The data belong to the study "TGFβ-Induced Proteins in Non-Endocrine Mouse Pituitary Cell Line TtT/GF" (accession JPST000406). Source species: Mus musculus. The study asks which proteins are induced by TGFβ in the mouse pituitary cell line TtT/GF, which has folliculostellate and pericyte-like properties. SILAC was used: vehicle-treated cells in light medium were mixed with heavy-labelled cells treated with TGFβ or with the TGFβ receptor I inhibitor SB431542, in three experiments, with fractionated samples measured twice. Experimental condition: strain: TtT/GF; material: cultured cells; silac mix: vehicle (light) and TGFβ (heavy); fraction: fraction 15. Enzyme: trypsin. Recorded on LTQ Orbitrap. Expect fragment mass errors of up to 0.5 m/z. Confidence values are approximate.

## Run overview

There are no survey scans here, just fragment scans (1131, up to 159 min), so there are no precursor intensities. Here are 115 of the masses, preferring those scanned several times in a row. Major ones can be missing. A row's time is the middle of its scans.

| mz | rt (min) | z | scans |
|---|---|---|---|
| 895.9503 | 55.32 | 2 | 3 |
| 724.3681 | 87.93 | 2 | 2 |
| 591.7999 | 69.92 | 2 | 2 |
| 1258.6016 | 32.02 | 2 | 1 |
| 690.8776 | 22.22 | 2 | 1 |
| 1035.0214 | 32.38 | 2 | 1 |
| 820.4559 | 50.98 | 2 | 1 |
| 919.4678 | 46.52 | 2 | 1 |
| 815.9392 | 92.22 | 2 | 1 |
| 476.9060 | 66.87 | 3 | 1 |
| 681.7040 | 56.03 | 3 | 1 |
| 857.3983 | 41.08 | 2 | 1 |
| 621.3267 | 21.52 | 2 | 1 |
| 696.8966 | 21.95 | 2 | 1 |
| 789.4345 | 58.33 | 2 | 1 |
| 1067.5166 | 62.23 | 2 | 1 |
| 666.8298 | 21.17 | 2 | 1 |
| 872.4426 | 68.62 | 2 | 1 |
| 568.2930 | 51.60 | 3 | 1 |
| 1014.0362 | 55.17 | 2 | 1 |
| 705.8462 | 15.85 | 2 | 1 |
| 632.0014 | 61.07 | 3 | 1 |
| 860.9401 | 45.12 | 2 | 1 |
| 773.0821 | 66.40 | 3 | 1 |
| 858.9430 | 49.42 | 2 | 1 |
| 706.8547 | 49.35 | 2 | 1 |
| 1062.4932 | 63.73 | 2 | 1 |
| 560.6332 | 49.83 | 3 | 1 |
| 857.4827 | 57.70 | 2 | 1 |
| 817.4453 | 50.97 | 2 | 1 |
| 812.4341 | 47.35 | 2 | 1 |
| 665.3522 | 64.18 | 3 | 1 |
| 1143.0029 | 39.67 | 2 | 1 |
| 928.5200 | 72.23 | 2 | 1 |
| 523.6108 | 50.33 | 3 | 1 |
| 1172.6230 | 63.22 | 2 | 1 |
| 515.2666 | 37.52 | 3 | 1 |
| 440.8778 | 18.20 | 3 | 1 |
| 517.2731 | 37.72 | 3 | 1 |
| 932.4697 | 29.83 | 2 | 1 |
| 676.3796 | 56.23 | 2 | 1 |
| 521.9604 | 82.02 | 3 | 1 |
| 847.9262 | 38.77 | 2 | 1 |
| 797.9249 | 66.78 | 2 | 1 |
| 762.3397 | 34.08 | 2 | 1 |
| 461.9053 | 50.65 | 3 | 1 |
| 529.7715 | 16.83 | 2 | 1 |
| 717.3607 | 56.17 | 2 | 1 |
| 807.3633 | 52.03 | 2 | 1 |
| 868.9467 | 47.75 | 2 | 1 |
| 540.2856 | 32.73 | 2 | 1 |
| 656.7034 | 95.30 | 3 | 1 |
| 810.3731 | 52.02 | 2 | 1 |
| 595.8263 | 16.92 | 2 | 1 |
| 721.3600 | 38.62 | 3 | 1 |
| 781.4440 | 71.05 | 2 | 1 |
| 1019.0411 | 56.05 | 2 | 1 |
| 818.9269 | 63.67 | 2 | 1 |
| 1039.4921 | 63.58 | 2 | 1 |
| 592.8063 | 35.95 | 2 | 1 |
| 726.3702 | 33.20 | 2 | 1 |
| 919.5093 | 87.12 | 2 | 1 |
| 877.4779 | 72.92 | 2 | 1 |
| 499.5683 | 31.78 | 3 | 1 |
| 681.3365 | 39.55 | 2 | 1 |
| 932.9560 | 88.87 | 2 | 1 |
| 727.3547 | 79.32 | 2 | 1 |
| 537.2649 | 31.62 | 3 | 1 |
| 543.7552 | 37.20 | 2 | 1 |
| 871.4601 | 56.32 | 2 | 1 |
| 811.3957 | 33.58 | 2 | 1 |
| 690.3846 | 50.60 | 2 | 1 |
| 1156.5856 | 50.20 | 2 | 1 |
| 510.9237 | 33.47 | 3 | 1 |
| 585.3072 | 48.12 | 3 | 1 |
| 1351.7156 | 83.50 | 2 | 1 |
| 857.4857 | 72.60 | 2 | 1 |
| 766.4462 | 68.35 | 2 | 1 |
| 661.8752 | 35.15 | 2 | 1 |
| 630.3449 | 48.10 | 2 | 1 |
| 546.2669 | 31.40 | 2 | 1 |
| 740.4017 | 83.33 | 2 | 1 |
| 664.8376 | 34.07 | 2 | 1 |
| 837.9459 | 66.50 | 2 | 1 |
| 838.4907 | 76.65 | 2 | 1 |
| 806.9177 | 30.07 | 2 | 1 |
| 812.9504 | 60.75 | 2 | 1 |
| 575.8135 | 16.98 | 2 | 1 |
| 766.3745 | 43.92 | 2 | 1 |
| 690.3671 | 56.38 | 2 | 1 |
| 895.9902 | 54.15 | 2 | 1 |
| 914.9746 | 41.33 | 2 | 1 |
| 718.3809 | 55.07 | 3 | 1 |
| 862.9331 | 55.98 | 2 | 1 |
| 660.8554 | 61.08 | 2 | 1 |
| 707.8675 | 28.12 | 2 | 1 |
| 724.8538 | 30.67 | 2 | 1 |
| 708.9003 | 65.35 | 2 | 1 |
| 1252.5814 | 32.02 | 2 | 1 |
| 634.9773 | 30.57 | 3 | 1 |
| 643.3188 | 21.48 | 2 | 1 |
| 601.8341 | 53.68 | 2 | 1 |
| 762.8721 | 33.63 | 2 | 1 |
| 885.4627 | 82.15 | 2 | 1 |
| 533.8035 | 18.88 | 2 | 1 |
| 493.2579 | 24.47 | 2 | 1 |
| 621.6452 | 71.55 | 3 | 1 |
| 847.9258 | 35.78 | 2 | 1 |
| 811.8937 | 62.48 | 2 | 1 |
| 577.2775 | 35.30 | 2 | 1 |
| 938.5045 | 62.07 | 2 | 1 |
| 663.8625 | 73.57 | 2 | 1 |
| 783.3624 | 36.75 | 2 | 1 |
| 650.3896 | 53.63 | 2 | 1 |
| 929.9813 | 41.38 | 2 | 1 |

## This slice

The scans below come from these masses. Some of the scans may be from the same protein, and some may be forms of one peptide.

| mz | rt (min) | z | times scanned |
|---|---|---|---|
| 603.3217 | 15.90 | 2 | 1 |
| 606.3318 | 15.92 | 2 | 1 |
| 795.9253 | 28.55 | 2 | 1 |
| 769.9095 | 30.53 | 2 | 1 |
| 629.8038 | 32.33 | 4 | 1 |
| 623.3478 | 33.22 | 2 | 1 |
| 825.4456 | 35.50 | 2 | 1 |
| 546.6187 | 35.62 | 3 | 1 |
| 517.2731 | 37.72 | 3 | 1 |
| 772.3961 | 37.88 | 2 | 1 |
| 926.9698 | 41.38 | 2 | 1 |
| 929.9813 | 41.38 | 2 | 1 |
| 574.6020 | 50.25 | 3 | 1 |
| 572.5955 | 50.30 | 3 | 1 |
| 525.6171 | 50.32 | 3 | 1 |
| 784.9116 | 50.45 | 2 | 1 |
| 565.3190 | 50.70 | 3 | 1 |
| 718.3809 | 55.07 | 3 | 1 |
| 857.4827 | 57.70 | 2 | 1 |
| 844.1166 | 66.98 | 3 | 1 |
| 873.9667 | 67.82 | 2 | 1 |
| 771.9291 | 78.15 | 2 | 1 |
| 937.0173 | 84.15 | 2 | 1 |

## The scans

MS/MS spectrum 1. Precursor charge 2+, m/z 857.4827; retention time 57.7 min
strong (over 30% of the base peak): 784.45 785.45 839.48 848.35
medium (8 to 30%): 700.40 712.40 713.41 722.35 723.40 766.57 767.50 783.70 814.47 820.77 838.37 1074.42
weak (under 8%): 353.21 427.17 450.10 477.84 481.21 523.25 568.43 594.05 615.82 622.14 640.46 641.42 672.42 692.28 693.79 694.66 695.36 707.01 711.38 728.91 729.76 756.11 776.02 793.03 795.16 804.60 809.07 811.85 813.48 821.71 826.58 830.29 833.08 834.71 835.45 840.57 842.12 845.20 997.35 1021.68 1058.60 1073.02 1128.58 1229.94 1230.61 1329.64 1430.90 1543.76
Match: EQLLGVQQHLSNTLK(+6.02)
Confidence: 99%
Fragment annotation:
| m/z | ion |
|---|---|
| 353.21 | b3-H2O+ |
| 481.21 | y4+ |
| 523.25 | b5-H2O+ |
| 568.43 | y5+ |
| 615.82 | y11++ |
| 640.46 | b6+ |
| 672.42 | y12++ |
| 728.91 | y13++ |
| 793.03 | y14++ |
| 848.35 | precursor-H2O++ |
| 1074.42 | y9+ |
| 1128.58 | b10-H2O+ |
| 1230.61 | y11+ |
| 1329.64 | b12-H2O+ |
| 1543.76 | b14-H2O+ |

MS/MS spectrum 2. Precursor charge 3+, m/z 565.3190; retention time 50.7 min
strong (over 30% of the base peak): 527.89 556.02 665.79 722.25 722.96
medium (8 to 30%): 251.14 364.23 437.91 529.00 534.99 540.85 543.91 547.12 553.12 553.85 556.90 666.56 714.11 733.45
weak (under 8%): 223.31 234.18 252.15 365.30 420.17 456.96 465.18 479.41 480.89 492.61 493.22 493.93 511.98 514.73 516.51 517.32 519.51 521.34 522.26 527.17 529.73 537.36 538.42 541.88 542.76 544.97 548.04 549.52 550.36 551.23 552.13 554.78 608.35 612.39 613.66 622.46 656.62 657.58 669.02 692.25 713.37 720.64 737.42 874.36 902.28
Match: LHISQLQHENSILR(+6.02)
Confidence: 99%
Fragment annotation:
| m/z | ion |
|---|---|
| 251.14 | b2+ |
| 364.23 | b3+ |
| 365.30 | b3+ 13C |
| 437.91 | y7++ |
| 527.89 | y13+++ |
| 534.99 | b9-H2O++ |
| 543.91 | b9++ |
| 608.35 | y5+ |
| 622.46 | y10++ |
| 665.79 | y11++ |
| 722.25 | y12++ |
| 737.42 | y6+ |
| 874.36 | y7+ |

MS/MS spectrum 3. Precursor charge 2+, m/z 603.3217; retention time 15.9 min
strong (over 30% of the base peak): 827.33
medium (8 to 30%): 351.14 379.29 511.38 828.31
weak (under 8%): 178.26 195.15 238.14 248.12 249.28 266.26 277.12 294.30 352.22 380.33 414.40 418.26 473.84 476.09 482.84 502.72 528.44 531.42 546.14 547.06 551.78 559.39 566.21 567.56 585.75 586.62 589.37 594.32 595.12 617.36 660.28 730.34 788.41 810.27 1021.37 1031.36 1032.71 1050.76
Match: IAGHPLAQNER
Confidence: 99%
Fragment annotation:
| m/z | ion |
|---|---|
| 351.14 | a4+ |
| 379.29 | b4+ |
| 380.33 | b4+ 13C |
| 414.40 | y7++ |
| 418.26 | y3+ |
| 473.84 | y8-H2O++ |
| 482.84 | y8++ |
| 511.38 | y9++ |
| 546.14 | y4+ |
| 547.06 | y10++ |
| 589.37 | b6+ |
| 594.32 | precursor-H2O++ |
| 617.36 | y5+ |
| 730.34 | y6+ |
| 788.41 | b8+ |
| 827.33 | y7+ |
| 828.31 | y7+ 13C |
| 1021.37 | y9+ |
| 1031.36 | b10+ |

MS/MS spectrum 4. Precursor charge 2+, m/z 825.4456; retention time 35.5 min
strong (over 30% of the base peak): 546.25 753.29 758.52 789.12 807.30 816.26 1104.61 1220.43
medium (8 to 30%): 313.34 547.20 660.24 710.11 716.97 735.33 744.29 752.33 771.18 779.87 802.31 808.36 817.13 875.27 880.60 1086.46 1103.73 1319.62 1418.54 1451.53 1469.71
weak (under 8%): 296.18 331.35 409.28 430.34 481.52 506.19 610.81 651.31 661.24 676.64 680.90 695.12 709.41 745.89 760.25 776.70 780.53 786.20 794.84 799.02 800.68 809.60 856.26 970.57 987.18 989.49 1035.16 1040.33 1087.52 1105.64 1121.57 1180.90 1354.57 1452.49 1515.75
Match: K(+6.02)PVVGQC(+57.02)TIDHLDR(+6.02)
Confidence: 99%
Fragment annotation:
| m/z | ion |
|---|---|
| 296.18 | y2+ |
| 313.34 | b3-H2O+ |
| 409.28 | y3+ |
| 430.34 | b4+ |
| 546.25 | y4+ |
| 547.20 | y4+ 13C |
| 610.81 | y10++ |
| 651.31 | y11-H2O++ |
| 660.24 | y11++ |
| 710.11 | y12++ |
| 735.33 | b13++ |
| 758.52 | y13++ |
| 816.26 | precursor-H2O++ |
| 875.27 | y7+ |
| 989.49 | b9+ |
| 1086.46 | b10-H2O+ |
| 1104.61 | b10+ |
| 1105.64 | b10+ 13C |
| 1220.43 | y10+ |
| 1319.62 | y11+ |
| 1354.57 | b12+ |
| 1418.54 | y12+ |
| 1469.71 | b13+ |
| 1515.75 | y13+ |

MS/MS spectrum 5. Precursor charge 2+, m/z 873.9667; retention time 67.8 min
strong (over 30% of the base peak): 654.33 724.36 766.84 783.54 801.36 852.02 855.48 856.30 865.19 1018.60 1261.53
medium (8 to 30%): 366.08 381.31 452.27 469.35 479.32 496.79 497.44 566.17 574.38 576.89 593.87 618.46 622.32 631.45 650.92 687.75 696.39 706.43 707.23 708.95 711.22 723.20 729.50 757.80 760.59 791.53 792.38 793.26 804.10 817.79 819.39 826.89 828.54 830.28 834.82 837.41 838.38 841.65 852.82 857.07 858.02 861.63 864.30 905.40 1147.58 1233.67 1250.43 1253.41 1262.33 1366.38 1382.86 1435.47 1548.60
Match: LTSAINELNHC(+57.02)LSLR(+6.02)
Confidence: 99%
Fragment annotation:
| m/z | ion |
|---|---|
| 381.31 | y3+ |
| 574.38 | y9++ |
| 631.45 | y10++ |
| 654.33 | y5+ |
| 687.75 | y11++ |
| 711.22 | b7-H2O+ |
| 729.50 | b7+ |
| 766.84 | y13++ |
| 791.53 | y6+ |
| 792.38 | y6+ 13C |
| 865.19 | precursor-H2O++ |
| 905.40 | y7+ |
| 1018.60 | y8+ |
| 1147.58 | y9+ |
| 1253.41 | b11+ |
| 1261.53 | y10+ |

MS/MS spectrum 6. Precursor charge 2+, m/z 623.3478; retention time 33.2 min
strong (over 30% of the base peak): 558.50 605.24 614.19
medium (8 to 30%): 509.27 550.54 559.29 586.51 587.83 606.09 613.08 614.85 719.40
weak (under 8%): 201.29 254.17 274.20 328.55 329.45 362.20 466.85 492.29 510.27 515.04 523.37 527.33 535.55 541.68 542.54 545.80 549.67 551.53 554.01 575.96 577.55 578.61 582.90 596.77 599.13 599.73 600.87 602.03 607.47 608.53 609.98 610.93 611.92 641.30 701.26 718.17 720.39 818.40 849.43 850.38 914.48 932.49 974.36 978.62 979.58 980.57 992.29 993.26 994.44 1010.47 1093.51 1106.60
Match: EALNVINTHTK(+6.02)
Confidence: 99%
Fragment annotation:
| m/z | ion |
|---|---|
| 466.85 | y8++ |
| 509.27 | b5-H2O+ |
| 523.37 | y9++ |
| 527.33 | b5+ |
| 558.50 | y10++ |
| 614.19 | precursor-H2O++ |
| 701.26 | y6-H2O+ |
| 719.40 | y6+ |
| 720.39 | y6+ 13C |
| 818.40 | y7+ |
| 932.49 | y8+ |
| 992.29 | b9+ |
| 993.26 | b9+ 13C |

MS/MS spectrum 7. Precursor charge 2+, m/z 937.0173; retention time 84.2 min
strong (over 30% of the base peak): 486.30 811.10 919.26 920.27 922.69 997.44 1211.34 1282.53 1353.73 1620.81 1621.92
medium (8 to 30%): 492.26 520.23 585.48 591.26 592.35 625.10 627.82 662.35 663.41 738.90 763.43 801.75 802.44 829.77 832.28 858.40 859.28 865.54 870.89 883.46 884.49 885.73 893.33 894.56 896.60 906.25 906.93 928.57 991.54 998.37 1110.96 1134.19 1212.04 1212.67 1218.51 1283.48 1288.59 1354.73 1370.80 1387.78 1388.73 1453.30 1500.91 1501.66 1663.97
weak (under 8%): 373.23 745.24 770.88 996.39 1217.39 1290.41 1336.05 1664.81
Match: DHPAVAATLNNLAVLYGK(+6.02)
Confidence: 99%
Fragment annotation:
| m/z | ion |
|---|---|
| 373.23 | y3+ |
| 486.30 | y4+ |
| 492.26 | a5+ |
| 520.23 | b5+ |
| 585.48 | y5+ |
| 591.26 | b6+ |
| 592.35 | b6+ 13C |
| 662.35 | b7+ |
| 745.24 | b8-H2O+ |
| 763.43 | b8+ |
| 811.10 | y16++ |
| 858.40 | b9-H2O+ |
| 859.28 | b9-H2O+ 13C |
| 865.54 | y8-H2O+ |
| 883.46 | y8+ |
| 997.44 | y9+ |
| 998.37 | y9+ 13C |
| 1211.34 | y11+ |
| 1217.39 | b12+ |
| 1282.53 | y12+ |
| 1283.48 | y12+ 13C |
| 1288.59 | b13+ |
| 1353.73 | y13+ |
| 1354.73 | y13+ 13C |
| 1370.80 | b14-NH3+ |
| 1387.78 | b14+ |
| 1388.73 | b14+ 13C |
| 1500.91 | b15+ |
| 1620.81 | y16+ |
| 1663.97 | b16+ |
| 1664.81 | b16+ 13C |

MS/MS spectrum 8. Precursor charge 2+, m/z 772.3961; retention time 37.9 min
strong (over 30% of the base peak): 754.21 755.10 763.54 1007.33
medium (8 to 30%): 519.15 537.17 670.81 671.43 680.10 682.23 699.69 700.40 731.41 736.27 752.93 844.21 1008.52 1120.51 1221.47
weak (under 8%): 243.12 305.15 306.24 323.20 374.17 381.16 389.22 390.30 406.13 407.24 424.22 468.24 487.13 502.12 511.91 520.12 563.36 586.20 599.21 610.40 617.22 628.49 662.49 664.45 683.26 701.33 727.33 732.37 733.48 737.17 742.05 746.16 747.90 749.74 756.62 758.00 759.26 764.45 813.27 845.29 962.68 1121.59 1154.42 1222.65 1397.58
Match: ANHTIYINNLNEK
Confidence: 99%
Fragment annotation:
| m/z | ion |
|---|---|
| 305.15 | b3-H2O+ |
| 323.20 | b3+ |
| 390.30 | y3+ |
| 406.13 | b4-H2O+ |
| 424.22 | b4+ |
| 519.15 | b5-H2O+ |
| 537.17 | b5+ |
| 599.21 | y5-H2O+ |
| 617.22 | y5+ |
| 670.81 | y11-H2O++ |
| 680.10 | y11++ |
| 682.23 | b6-H2O+ |
| 700.40 | b6+ |
| 701.33 | b6+ 13C |
| 731.41 | y6+ |
| 732.37 | y6+ 13C |
| 763.54 | precursor-H2O++ |
| 813.27 | b7+ |
| 844.21 | y7+ |
| 845.29 | y7+ 13C |
| 1007.33 | y8+ |
| 1008.52 | y8+ 13C |
| 1120.51 | y9+ |
| 1121.59 | y9+ 13C |
| 1154.42 | b10+ |
| 1221.47 | y10+ |
| 1222.65 | y10+ 13C |
| 1397.58 | b12+ |

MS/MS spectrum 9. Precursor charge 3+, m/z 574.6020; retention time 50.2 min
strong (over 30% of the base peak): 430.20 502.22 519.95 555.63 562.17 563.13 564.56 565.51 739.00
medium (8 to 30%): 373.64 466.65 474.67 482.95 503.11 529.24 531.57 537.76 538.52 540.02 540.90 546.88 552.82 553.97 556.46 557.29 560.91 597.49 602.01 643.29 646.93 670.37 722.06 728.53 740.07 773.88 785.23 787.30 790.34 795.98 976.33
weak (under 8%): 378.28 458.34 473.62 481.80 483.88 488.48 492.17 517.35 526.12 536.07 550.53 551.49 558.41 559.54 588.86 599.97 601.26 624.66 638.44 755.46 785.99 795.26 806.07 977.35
Match: MNHHPEWFNVYNK(+6.02)
Confidence: 99%
Fragment annotation:
| m/z | ion |
|---|---|
| 373.64 | b6++ |
| 430.20 | y3+ |
| 466.65 | b7++ |
| 519.95 | b4+ |
| 529.24 | y4+ |
| 540.02 | b8++ |
| 597.49 | b9++ |
| 602.01 | y9++ |
| 643.29 | y5+ |
| 646.93 | b10++ |
| 670.37 | y10++ |
| 728.53 | b11++ |
| 739.00 | y11++ |
| 785.23 | b12++ |
| 790.34 | y6+ |
| 795.98 | y12++ |
| 976.33 | y7+ |
| 977.35 | y7+ 13C |

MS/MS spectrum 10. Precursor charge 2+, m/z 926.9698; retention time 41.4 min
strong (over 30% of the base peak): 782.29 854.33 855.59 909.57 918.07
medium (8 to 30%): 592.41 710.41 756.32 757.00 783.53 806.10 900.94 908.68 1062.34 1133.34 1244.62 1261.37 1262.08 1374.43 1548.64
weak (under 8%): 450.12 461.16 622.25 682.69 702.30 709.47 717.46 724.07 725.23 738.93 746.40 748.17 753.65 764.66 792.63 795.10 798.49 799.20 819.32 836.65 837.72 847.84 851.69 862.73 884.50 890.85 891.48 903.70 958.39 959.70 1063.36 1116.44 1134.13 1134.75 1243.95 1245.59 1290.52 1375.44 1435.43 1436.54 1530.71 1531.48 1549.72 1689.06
Match: EIVHIQAGQC(+57.02)GNQIGTK
Confidence: 99%
Fragment annotation:
| m/z | ion |
|---|---|
| 461.16 | b4-H2O+ |
| 592.41 | b5+ |
| 702.30 | b6-H2O+ |
| 756.32 | y14++ |
| 806.10 | y15++ |
| 854.33 | b16++ |
| 918.07 | precursor-H2O++ |
| 958.39 | b9-H2O+ |
| 1062.34 | y10+ |
| 1063.36 | y10+ 13C |
| 1116.44 | y11-NH3+ |
| 1133.34 | y11+ |
| 1261.37 | y12+ |
| 1290.52 | b12-NH3+ |
| 1374.43 | y13+ |
| 1375.44 | y13+ 13C |
| 1435.43 | b13+ |
| 1530.71 | b14-H2O+ |
| 1548.64 | b14+ |
| 1549.72 | b14+ 13C |

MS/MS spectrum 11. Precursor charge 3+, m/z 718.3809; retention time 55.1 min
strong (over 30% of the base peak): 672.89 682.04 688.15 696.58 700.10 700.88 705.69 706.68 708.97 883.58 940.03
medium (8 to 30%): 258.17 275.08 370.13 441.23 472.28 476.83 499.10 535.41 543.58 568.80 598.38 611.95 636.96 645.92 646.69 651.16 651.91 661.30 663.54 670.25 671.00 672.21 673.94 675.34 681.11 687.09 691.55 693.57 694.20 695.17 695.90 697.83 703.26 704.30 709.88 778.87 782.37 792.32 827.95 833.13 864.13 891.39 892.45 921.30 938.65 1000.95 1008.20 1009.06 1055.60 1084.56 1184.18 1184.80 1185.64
Match: HHITPLLSAVYEGHVSC(+57.02)VK(+6.02)
Confidence: 99%
Fragment annotation:
| m/z | ion |
|---|---|
| 275.08 | b2+ |
| 370.13 | b3-H2O+ |
| 499.10 | y4+ |
| 535.41 | b10++ |
| 598.38 | y5+ |
| 672.89 | y18+++ |
| 792.32 | y7+ |
| 827.95 | b15++ |
| 833.13 | y15++ |
| 883.58 | y16++ |
| 921.30 | y8+ |
| 940.03 | y17++ |
| 1000.95 | b18++ |
| 1084.56 | y9+ |

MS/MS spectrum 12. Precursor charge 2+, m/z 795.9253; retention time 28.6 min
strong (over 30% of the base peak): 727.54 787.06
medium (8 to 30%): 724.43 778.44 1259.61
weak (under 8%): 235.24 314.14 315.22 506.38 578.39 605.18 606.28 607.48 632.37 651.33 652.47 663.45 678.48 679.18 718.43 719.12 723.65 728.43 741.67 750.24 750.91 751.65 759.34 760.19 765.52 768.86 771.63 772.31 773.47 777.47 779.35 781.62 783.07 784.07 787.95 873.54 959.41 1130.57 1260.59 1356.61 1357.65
Match: HPPEASVQIHQVSR(+6.02)
Confidence: 80%
Fragment annotation:
| m/z | ion |
|---|---|
| 314.14 | b3-H2O+ |
| 632.37 | y5+ |
| 679.18 | y12++ |
| 718.43 | b7+ |
| 727.54 | y13++ |
| 787.06 | precursor-H2O++ |
| 1259.61 | y11+ |
| 1260.59 | y11+ 13C |
| 1356.61 | y12+ |
| 1357.65 | y12+ 13C |

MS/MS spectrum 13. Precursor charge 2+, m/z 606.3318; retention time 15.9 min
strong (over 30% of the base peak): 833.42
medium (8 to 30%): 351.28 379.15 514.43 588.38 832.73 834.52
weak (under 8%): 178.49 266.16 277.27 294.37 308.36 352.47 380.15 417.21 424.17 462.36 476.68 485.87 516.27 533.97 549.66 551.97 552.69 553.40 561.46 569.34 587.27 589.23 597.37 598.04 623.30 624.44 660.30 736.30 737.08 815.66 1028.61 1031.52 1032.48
Relative to scan 3, the neutral mass is about 6.02 Da heavier. Shared peaks include scan 3's b4+. Moved by the same mass, divided by the ion's charge: scan 3's y3+ to 424.17, y5+ to 623.30, y7+ to 833.42, y7++ to 417.21, y8++ to 485.87.
Match: IAGHPLAQNER(+6.02)
Confidence: 99%
Fragment annotation:
| m/z | ion |
|---|---|
| 351.28 | a4+ |
| 379.15 | b4+ |
| 380.15 | b4+ 13C |
| 417.21 | y7++ |
| 424.17 | y3+ |
| 476.68 | y8-H2O++ |
| 485.87 | y8++ |
| 514.43 | y9++ |
| 516.27 | b10++ |
| 549.66 | y10++ |
| 597.37 | precursor-H2O++ |
| 623.30 | y5+ |
| 624.44 | y5+ 13C |
| 660.30 | b7+ |
| 833.42 | y7+ |
| 834.52 | y7+ 13C |

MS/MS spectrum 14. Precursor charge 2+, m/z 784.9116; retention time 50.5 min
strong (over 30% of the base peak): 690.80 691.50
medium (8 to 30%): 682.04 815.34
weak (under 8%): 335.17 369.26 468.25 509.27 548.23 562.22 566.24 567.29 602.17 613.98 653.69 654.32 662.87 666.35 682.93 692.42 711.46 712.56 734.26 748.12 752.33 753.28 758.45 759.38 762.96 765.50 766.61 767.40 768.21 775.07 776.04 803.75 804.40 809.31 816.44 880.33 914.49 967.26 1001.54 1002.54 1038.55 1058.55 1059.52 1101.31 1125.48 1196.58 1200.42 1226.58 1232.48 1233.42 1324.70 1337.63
Match: FPQASASDVVVVHGR
Confidence: 99%
Fragment annotation:
| m/z | ion |
|---|---|
| 369.26 | y3+ |
| 468.25 | y4+ |
| 567.29 | y5+ |
| 666.35 | y6+ |
| 711.46 | y14++ |
| 765.50 | y7+ |
| 776.04 | precursor-H2O++ |
| 880.33 | y8+ |
| 1002.54 | b10+ |
| 1038.55 | y10+ |
| 1125.48 | y11+ |
| 1196.58 | y12+ |
| 1337.63 | b13+ |

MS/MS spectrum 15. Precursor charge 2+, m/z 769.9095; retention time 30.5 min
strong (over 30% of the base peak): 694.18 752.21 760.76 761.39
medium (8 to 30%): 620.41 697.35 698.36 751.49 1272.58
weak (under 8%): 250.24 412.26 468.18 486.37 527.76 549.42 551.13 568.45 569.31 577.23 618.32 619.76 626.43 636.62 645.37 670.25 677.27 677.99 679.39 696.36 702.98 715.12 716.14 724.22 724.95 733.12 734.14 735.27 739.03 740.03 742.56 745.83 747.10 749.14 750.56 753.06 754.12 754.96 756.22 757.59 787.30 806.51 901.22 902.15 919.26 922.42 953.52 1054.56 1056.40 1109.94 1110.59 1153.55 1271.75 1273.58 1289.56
Match: QAGEVTFADAHR(+6.02)PK(+6.02)
Confidence: 99%
Fragment annotation:
| m/z | ion |
|---|---|
| 412.26 | y3+ |
| 468.18 | b5-NH3+ |
| 549.42 | y4+ |
| 577.23 | y10++ |
| 620.41 | y5+ |
| 670.25 | y12++ |
| 694.18 | b13++ |
| 697.35 | y13-H2O++ or y13-NH3++ |
| 760.76 | precursor-H2O++ |
| 806.51 | y7+ |
| 919.26 | b9+ |
| 953.52 | y8+ |
| 1054.56 | y9+ |
| 1110.59 | b11-NH3+ |
| 1271.75 | b12-H2O+ |
| 1272.58 | b12-NH3+ |
| 1273.58 | b12-NH3+ 13C |
| 1289.56 | b12+ |

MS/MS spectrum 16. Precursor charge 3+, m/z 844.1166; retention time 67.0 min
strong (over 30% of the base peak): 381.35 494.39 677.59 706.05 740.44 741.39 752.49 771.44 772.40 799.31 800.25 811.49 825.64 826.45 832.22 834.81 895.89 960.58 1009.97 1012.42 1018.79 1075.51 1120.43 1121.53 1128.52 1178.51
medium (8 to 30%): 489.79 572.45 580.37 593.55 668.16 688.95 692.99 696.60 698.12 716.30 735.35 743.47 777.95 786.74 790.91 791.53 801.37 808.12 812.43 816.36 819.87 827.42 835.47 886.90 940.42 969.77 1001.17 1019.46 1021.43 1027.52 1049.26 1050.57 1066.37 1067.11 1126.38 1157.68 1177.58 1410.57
Match: AHLQGPTGTSVAGPQTSEAFVITVR(+6.02)
Confidence: 99%
Fragment annotation:
| m/z | ion |
|---|---|
| 381.35 | y3+ |
| 494.39 | y4+ |
| 580.37 | b13-H2O++ |
| 593.55 | y5+ |
| 677.59 | y12++ |
| 692.99 | b15-H2O++ |
| 706.05 | y13++ |
| 740.44 | y6+ |
| 743.47 | b16-H2O++ |
| 752.49 | b16++ |
| 790.91 | y15++ |
| 811.49 | y7+ |
| 812.43 | y7+ 13C |
| 834.81 | y16++ |
| 835.47 | a9+ |
| 886.90 | b19-H2O++ |
| 895.89 | b19++ |
| 940.42 | y8+ |
| 969.77 | b20++ |
| 1012.42 | y20++ |
| 1018.79 | b21++ |
| 1027.52 | y9+ |
| 1075.51 | b22++ |
| 1120.43 | b12+ |
| 1121.53 | b12+ 13C |
| 1126.38 | b23++ |
| 1128.52 | y10+ |
| 1177.58 | b13+ |
| 1410.57 | y13+ |

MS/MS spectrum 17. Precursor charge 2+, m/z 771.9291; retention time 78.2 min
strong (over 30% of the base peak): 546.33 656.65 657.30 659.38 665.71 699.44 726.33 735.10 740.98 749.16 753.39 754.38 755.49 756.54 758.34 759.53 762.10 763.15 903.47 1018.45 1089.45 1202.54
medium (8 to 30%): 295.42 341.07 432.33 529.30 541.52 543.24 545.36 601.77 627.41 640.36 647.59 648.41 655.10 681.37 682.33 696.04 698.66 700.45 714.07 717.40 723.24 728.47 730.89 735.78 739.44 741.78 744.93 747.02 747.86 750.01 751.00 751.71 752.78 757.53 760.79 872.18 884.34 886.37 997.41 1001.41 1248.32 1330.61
Match: LVQLADMLLNHNR(+6.02)
Confidence: 99%
Fragment annotation:
| m/z | ion |
|---|---|
| 341.07 | b3+ |
| 432.33 | y3+ |
| 529.30 | y4-NH3+ |
| 545.36 | y9++ |
| 546.33 | y4+ |
| 601.77 | y10++ |
| 640.36 | b6+ |
| 659.38 | y5+ |
| 665.71 | y11++ |
| 753.39 | b7-H2O+ |
| 763.15 | precursor-H2O++ |
| 884.34 | b8+ |
| 886.37 | y7-NH3+ |
| 903.47 | y7+ |
| 997.41 | b9+ |
| 1001.41 | y8-NH3+ |
| 1018.45 | y8+ |
| 1089.45 | y9+ |
| 1202.54 | y10+ |
| 1330.61 | y11+ |

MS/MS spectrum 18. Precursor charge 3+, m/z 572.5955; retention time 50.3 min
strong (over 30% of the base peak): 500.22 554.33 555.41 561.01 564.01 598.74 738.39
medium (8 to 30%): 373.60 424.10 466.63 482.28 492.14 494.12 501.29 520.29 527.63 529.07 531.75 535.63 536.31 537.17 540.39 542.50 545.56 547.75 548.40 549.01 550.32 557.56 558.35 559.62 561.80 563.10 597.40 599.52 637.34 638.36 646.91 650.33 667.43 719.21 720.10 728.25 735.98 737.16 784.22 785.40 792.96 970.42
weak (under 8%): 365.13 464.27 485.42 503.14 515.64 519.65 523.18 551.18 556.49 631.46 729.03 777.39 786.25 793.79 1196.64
Relative to scan 9, this peptide measures about 6.02 Da lighter. Recurring here: that scan's b4+, b6++, b7++, b8++, b9++, b10++ and b12++. Shifted by that mass, divided by the ion's charge: scan 9's y3+ to 424.10, y4+ to 523.18, y5+ to 637.34, y7+ to 970.42, y9++ to 598.74.
Match: MNHHPEWFNVYNK
Confidence: 99%
Fragment annotation:
| m/z | ion |
|---|---|
| 373.60 | b6++ |
| 424.10 | y3+ |
| 466.63 | b7++ |
| 503.14 | b4-NH3+ |
| 520.29 | b4+ |
| 523.18 | y4+ |
| 529.07 | y12+++ |
| 540.39 | b8++ |
| 550.32 | y8++ |
| 597.40 | b9++ |
| 598.74 | y9++ |
| 637.34 | y5+ |
| 646.91 | b10++ |
| 667.43 | y10++ |
| 728.25 | b11++ or b6-H2O+ |
| 735.98 | y11++ |
| 785.40 | b12++ |
| 792.96 | y12++ |
| 970.42 | y7+ |
| 1196.64 | y9+ |

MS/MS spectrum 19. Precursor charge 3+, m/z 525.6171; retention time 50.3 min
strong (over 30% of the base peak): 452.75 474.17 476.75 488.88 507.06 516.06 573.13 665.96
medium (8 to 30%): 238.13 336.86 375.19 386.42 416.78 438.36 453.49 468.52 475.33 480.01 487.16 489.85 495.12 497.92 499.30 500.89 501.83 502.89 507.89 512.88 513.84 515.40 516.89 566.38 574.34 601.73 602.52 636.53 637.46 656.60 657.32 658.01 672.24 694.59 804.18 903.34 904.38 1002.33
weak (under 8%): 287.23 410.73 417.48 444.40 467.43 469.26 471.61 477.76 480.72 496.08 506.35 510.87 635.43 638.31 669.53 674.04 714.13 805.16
Relative to scan 14, this peptide measures about 6.02 Da heavier. Recurring here: scan 14's b10+. Shifted by that mass: that scan's y3+ to 375.19, y4+ to 474.17, y5+ to 573.13, y6+ to 672.24.
Match: FPQASASDVVVVHGR(+6.02)
Confidence: 99%
Fragment annotation:
| m/z | ion |
|---|---|
| 238.13 | y2+ |
| 287.23 | y5++ |
| 375.19 | y3+ |
| 386.42 | y7++ |
| 474.17 | y4+ |
| 475.33 | y4+ 13C |
| 476.75 | y14+++ |
| 487.16 | y9++ |
| 566.38 | y11++ |
| 573.13 | y5+ |
| 601.73 | y12++ |
| 665.96 | y13++ |
| 669.53 | b13++ |
| 672.24 | y6+ |
| 804.18 | b8+ |
| 805.16 | b8+ 13C |
| 903.34 | b9+ |
| 904.38 | b9+ 13C |
| 1002.33 | b10+ |

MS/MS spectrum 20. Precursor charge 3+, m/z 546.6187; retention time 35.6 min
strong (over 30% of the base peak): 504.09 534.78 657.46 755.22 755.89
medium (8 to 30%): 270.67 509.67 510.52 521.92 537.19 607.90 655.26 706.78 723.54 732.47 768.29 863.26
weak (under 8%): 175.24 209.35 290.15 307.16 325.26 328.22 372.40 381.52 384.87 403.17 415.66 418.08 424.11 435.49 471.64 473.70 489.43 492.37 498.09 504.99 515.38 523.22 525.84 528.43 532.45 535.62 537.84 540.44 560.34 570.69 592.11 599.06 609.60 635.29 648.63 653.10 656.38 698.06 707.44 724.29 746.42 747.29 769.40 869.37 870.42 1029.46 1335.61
Match: KPVVGQC(+57.02)TIDHLDR
Confidence: 99%
Fragment annotation:
| m/z | ion |
|---|---|
| 270.67 | y4++ |
| 290.15 | y2+ |
| 307.16 | b3-H2O+ |
| 325.26 | b3+ |
| 328.22 | y5++ |
| 403.17 | y3+ |
| 424.11 | b4+ |
| 492.37 | b9++ |
| 504.09 | y13+++ |
| 515.38 | y8++ |
| 523.22 | y4-NH3+ |
| 607.90 | y10++ |
| 655.26 | y5+ |
| 656.38 | y5+ 13C |
| 657.46 | y11++ |
| 706.78 | y12++ |
| 723.54 | b13-H2O++ |
| 732.47 | b13++ |
| 755.22 | y13++ |
| 768.29 | y6+ |
| 869.37 | y7+ |
| 1029.46 | y8+ |

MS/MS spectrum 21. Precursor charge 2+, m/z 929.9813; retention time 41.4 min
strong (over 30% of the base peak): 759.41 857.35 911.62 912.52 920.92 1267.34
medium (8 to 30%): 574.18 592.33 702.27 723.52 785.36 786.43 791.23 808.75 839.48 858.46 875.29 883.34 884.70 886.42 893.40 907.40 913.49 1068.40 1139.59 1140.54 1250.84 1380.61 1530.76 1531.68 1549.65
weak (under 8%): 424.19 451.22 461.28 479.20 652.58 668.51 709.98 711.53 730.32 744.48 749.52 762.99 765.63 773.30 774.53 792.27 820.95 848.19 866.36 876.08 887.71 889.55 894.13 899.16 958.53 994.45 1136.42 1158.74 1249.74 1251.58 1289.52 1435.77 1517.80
Against scan 10, this peptide measures about 6.02 Da heavier. Shared peaks include scan 10's b5+ and b13+. Moved by the same mass, divided by the ion's charge: that scan's y10+ to 1068.40, y11+ to 1139.59, y12+ to 1267.34, y13+ to 1380.61, y14++ to 759.41.
Match: EIVHIQAGQC(+57.02)GNQIGTK(+6.02)
Confidence: 99%
Fragment annotation:
| m/z | ion |
|---|---|
| 424.19 | y4+ |
| 451.22 | a4+ |
| 461.28 | b4-H2O+ |
| 479.20 | b4+ |
| 574.18 | b5-H2O+ |
| 592.33 | b5+ |
| 702.27 | b6-H2O+ |
| 723.52 | y7+ |
| 759.41 | y14++ |
| 773.30 | b7-H2O+ |
| 791.23 | b7+ |
| 792.27 | b7+ 13C |
| 808.75 | y15++ |
| 848.19 | b8+ |
| 866.36 | y8-NH3+ |
| 883.34 | y8+ |
| 920.92 | precursor-H2O++ |
| 958.53 | b9-H2O+ |
| 994.45 | y9-NH3+ |
| 1068.40 | y10+ |
| 1136.42 | b10+ |
| 1139.59 | y11+ |
| 1140.54 | y11+ 13C |
| 1267.34 | y12+ |
| 1289.52 | b12-H2O+ |
| 1380.61 | y13+ |
| 1435.77 | b13+ |
| 1517.80 | y14+ |
| 1530.76 | b14-H2O+ |

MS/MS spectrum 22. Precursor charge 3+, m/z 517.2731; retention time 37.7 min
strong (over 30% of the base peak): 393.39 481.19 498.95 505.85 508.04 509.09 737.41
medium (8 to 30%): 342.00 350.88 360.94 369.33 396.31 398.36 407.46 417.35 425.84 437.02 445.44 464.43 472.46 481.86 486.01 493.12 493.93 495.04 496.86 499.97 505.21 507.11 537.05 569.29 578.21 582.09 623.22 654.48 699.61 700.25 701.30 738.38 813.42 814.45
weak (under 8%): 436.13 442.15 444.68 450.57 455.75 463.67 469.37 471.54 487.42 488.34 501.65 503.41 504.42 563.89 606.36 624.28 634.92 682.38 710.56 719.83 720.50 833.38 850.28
Against scan 8, this peptide measures about 6.02 Da heavier. Shared peaks include scan 8's b5+, b6+ and b7+. Shifted by that mass: scan 8's y3+ to 396.31, y5+ to 623.22, y6+ to 737.41, y7+ to 850.28.
Match: ANHTIYINNLNEK(+6.02)
Confidence: 99%
Fragment annotation:
| m/z | ion |
|---|---|
| 350.88 | b6++ |
| 369.33 | y6++ |
| 396.31 | y3+ |
| 407.46 | b7++ |
| 425.84 | y7++ |
| 464.43 | b8++ |
| 537.05 | b5+ |
| 563.89 | y9++ |
| 623.22 | y5+ |
| 624.28 | y5+ 13C |
| 634.92 | b11++ |
| 699.61 | b12++ |
| 700.25 | b6+ |
| 701.30 | b6+ 13C |
| 737.41 | y6+ |
| 738.38 | y6+ 13C |
| 813.42 | b7+ |
| 814.45 | b7+ 13C |
| 850.28 | y7+ |

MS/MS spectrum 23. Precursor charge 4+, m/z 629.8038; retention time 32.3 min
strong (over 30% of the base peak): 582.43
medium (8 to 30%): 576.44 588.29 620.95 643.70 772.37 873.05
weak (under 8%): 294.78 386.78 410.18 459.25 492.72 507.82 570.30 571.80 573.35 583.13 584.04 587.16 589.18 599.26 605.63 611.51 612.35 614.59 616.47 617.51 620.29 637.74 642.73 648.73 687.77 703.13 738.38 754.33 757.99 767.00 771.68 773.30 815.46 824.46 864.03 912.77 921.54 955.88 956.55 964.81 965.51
Match: R(+6.02)PGAAEPSPDGTTGHTYNQYTQR(+6.02)
Confidence: 99%
Fragment annotation:
| m/z | ion |
|---|---|
| 386.78 | b8++ |
| 576.44 | y15-H2O+++ |
| 582.43 | y15+++ |
| 588.29 | b6+ |
| 589.18 | b6+ 13C |
| 611.51 | y16+++ |
| 643.70 | y17+++ |
| 754.33 | b8-H2O+ |
| 767.00 | y13++ |
| 772.37 | b8+ |
| 773.30 | b8+ 13C |
| 815.46 | y6+ |
| 824.46 | y14++ |
| 864.03 | y15-H2O++ |
| 873.05 | y15++ |
| 964.81 | y17++ |

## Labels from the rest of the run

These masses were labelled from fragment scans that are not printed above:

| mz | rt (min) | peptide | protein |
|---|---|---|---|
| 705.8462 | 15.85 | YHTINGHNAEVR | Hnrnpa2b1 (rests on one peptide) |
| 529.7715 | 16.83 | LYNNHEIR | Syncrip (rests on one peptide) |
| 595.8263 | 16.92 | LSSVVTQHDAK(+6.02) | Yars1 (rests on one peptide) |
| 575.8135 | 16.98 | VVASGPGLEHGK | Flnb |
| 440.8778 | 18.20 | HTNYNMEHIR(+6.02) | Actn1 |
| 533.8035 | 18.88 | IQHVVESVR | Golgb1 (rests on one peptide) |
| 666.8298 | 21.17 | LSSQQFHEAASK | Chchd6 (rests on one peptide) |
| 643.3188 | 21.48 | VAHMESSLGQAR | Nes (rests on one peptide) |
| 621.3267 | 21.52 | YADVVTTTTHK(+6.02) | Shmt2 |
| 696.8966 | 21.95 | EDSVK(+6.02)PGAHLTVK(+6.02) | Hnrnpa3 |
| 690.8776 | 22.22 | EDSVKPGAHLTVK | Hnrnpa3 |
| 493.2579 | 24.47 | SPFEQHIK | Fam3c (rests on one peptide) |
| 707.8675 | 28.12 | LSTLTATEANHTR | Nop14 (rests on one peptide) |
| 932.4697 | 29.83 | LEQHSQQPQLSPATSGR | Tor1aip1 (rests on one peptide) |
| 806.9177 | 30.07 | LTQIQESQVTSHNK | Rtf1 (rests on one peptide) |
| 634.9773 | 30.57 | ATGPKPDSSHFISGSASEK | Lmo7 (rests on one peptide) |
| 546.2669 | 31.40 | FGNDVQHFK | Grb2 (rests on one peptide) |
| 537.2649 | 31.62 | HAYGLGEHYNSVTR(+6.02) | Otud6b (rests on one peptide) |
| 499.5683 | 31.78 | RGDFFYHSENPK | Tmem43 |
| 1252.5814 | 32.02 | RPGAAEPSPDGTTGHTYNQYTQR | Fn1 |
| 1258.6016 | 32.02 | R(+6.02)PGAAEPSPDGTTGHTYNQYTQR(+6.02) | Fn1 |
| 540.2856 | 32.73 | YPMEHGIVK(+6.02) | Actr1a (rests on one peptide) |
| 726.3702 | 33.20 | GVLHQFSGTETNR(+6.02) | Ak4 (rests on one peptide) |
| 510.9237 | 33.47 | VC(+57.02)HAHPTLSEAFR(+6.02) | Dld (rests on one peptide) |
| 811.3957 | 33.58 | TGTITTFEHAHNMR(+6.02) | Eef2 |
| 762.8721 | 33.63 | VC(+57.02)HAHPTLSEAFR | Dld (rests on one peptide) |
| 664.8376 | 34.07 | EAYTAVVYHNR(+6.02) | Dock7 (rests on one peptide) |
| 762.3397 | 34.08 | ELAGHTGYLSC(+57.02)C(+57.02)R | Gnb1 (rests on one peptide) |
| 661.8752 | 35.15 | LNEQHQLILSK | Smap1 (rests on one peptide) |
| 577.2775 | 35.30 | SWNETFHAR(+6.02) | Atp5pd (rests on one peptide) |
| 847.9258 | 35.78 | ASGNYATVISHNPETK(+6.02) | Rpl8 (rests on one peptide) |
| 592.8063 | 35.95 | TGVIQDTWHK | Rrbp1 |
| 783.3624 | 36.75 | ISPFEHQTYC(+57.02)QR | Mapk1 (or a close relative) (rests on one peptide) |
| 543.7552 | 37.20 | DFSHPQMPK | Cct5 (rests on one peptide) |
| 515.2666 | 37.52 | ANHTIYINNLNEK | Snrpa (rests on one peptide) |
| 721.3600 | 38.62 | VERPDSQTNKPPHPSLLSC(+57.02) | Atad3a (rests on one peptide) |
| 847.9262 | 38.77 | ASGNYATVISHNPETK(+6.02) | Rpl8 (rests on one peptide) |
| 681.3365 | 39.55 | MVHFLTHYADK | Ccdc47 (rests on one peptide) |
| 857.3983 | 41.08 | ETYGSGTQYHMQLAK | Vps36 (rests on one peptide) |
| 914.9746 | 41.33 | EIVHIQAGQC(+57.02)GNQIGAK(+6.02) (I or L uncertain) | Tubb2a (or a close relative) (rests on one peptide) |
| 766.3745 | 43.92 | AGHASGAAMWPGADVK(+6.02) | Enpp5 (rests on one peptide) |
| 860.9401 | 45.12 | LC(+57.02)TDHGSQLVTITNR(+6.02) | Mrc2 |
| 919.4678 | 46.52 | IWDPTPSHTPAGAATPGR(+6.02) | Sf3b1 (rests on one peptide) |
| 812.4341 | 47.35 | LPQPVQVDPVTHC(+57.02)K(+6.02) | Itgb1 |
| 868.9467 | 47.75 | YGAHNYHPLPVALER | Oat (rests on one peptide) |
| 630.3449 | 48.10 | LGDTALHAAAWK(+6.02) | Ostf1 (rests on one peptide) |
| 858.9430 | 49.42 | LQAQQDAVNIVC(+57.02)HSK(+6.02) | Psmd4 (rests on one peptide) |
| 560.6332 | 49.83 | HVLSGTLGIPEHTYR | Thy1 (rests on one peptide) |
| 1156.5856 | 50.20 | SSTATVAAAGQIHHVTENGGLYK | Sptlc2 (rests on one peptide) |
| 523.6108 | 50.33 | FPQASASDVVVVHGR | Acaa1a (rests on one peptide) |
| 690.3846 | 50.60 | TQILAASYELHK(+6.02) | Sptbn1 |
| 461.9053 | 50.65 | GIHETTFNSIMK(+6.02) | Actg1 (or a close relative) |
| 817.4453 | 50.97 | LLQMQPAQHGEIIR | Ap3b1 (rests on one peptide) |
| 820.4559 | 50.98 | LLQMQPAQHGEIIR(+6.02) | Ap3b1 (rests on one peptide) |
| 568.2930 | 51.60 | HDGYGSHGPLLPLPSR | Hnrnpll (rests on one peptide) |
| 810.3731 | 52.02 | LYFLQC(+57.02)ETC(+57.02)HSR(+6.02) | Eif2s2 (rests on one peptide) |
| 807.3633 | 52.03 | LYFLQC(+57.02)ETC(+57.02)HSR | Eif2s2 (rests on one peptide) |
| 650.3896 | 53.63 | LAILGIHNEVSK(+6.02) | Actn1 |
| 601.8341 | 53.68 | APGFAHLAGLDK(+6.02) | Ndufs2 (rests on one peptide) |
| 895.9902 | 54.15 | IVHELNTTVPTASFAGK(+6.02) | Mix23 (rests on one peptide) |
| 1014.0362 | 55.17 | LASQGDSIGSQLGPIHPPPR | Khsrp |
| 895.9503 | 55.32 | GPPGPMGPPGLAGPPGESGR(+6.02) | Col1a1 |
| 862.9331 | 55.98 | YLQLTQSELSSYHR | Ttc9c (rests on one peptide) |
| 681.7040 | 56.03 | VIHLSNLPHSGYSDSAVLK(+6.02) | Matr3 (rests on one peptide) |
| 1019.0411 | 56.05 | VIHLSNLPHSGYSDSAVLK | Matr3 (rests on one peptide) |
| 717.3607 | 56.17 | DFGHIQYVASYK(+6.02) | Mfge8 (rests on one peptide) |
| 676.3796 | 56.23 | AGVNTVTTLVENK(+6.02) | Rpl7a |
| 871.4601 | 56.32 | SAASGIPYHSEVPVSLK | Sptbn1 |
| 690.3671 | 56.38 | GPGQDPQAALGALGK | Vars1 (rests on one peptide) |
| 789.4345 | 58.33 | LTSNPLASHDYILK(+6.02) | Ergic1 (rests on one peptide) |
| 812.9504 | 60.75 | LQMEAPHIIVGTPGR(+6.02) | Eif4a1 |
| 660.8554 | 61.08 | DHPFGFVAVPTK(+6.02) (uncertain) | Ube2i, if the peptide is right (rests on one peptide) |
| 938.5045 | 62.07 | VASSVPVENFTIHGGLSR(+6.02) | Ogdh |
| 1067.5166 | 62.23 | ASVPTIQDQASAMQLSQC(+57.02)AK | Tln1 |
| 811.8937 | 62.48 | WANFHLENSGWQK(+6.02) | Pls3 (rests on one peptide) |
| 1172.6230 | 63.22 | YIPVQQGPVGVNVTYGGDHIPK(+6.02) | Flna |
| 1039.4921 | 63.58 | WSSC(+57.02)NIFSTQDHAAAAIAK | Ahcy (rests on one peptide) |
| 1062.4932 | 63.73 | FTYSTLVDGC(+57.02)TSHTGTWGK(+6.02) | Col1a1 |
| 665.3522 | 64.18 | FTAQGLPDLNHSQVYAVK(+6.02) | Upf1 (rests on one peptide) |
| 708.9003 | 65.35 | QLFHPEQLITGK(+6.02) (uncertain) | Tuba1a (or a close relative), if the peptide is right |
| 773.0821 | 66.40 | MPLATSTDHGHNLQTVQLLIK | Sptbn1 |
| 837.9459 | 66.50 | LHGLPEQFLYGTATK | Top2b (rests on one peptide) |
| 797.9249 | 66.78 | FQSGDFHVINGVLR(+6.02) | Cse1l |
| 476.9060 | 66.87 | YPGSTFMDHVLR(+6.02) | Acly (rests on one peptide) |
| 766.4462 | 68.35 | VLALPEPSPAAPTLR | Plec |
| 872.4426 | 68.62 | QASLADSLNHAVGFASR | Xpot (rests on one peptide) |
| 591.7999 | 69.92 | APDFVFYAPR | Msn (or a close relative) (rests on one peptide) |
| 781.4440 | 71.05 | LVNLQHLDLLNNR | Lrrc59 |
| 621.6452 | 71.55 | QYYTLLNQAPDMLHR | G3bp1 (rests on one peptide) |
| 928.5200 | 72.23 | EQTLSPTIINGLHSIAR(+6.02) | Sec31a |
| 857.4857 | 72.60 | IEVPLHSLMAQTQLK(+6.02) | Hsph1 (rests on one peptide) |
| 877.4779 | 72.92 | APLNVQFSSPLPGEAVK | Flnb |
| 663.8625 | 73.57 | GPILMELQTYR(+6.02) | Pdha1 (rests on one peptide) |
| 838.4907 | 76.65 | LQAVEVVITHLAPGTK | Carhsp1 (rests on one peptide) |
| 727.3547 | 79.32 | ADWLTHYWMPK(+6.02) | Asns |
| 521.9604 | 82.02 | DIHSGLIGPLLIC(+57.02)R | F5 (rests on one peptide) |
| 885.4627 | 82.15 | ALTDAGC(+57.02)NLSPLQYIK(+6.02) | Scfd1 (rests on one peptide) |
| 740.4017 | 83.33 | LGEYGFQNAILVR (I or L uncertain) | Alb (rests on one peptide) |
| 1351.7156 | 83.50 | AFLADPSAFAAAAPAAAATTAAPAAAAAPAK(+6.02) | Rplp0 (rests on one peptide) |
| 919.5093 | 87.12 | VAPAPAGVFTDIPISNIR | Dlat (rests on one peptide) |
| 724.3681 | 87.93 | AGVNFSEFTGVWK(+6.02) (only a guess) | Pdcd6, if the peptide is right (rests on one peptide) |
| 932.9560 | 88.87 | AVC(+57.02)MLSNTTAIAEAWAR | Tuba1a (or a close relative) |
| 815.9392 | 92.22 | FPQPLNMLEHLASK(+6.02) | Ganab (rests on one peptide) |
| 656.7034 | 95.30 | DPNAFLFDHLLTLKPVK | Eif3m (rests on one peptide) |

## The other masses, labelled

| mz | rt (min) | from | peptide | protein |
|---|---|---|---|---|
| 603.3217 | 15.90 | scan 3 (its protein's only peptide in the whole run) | IAGHPLAQNER | Snx12 (rests on one peptide) |
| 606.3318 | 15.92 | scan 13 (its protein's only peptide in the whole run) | IAGHPLAQNER(+6.02) | Snx12 (rests on one peptide) |
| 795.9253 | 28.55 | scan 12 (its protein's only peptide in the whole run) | HPPEASVQIHQVSR(+6.02) (uncertain) | Ltbp1, if the peptide is right (rests on one peptide) |
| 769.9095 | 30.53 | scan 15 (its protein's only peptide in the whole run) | QAGEVTFADAHR(+6.02)PK(+6.02) | Srsf5 (rests on one peptide) |
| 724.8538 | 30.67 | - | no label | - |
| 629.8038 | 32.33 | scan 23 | R(+6.02)PGAAEPSPDGTTGHTYNQYTQR(+6.02) | Fn1 |
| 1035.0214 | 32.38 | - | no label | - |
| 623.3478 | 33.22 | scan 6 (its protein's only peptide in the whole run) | EALNVINTHTK(+6.02) | Srp72 (rests on one peptide) |
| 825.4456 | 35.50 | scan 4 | K(+6.02)PVVGQC(+57.02)TIDHLDR(+6.02) | Myof |
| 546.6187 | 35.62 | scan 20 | KPVVGQC(+57.02)TIDHLDR | Myof |
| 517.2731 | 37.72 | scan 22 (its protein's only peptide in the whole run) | ANHTIYINNLNEK(+6.02) | Snrpa (rests on one peptide) |
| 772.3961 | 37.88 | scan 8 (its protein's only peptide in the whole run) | ANHTIYINNLNEK | Snrpa (rests on one peptide) |
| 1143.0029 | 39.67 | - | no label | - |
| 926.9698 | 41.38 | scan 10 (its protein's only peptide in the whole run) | EIVHIQAGQC(+57.02)GNQIGTK | Tubb6 (rests on one peptide) |
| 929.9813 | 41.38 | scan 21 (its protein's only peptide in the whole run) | EIVHIQAGQC(+57.02)GNQIGTK(+6.02) | Tubb6 (rests on one peptide) |
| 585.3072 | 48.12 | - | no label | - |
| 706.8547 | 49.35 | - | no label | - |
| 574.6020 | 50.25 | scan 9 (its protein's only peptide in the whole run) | MNHHPEWFNVYNK(+6.02) | Pcbd2 (rests on one peptide) |
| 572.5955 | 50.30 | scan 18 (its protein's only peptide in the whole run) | MNHHPEWFNVYNK | Pcbd2 (rests on one peptide) |
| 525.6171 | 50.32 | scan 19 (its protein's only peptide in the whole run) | FPQASASDVVVVHGR(+6.02) | Acaa1a (rests on one peptide) |
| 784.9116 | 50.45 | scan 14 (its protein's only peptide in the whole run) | FPQASASDVVVVHGR | Acaa1a (rests on one peptide) |
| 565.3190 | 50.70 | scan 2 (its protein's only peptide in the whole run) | LHISQLQHENSILR(+6.02) | Dctn1 (rests on one peptide) |
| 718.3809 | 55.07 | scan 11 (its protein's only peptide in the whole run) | HHITPLLSAVYEGHVSC(+57.02)VK(+6.02) | Mtpn (rests on one peptide) |
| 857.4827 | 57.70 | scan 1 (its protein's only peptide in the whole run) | EQLLGVQQHLSNTLK(+6.02) | Specc1l (rests on one peptide) |
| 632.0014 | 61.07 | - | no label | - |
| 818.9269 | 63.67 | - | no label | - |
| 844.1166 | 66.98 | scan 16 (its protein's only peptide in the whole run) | AHLQGPTGTSVAGPQTSEAFVITVR(+6.02) | Cspg4 (rests on one peptide) |
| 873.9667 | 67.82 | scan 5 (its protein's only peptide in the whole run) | LTSAINELNHC(+57.02)LSLR(+6.02) | Eprs1 (rests on one peptide) |
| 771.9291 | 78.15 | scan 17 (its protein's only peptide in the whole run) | LVQLADMLLNHNR(+6.02) | Mybbp1a (rests on one peptide) |
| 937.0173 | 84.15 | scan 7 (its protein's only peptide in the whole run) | DHPAVAATLNNLAVLYGK(+6.02) | Klc1 (or a close relative) (rests on one peptide) |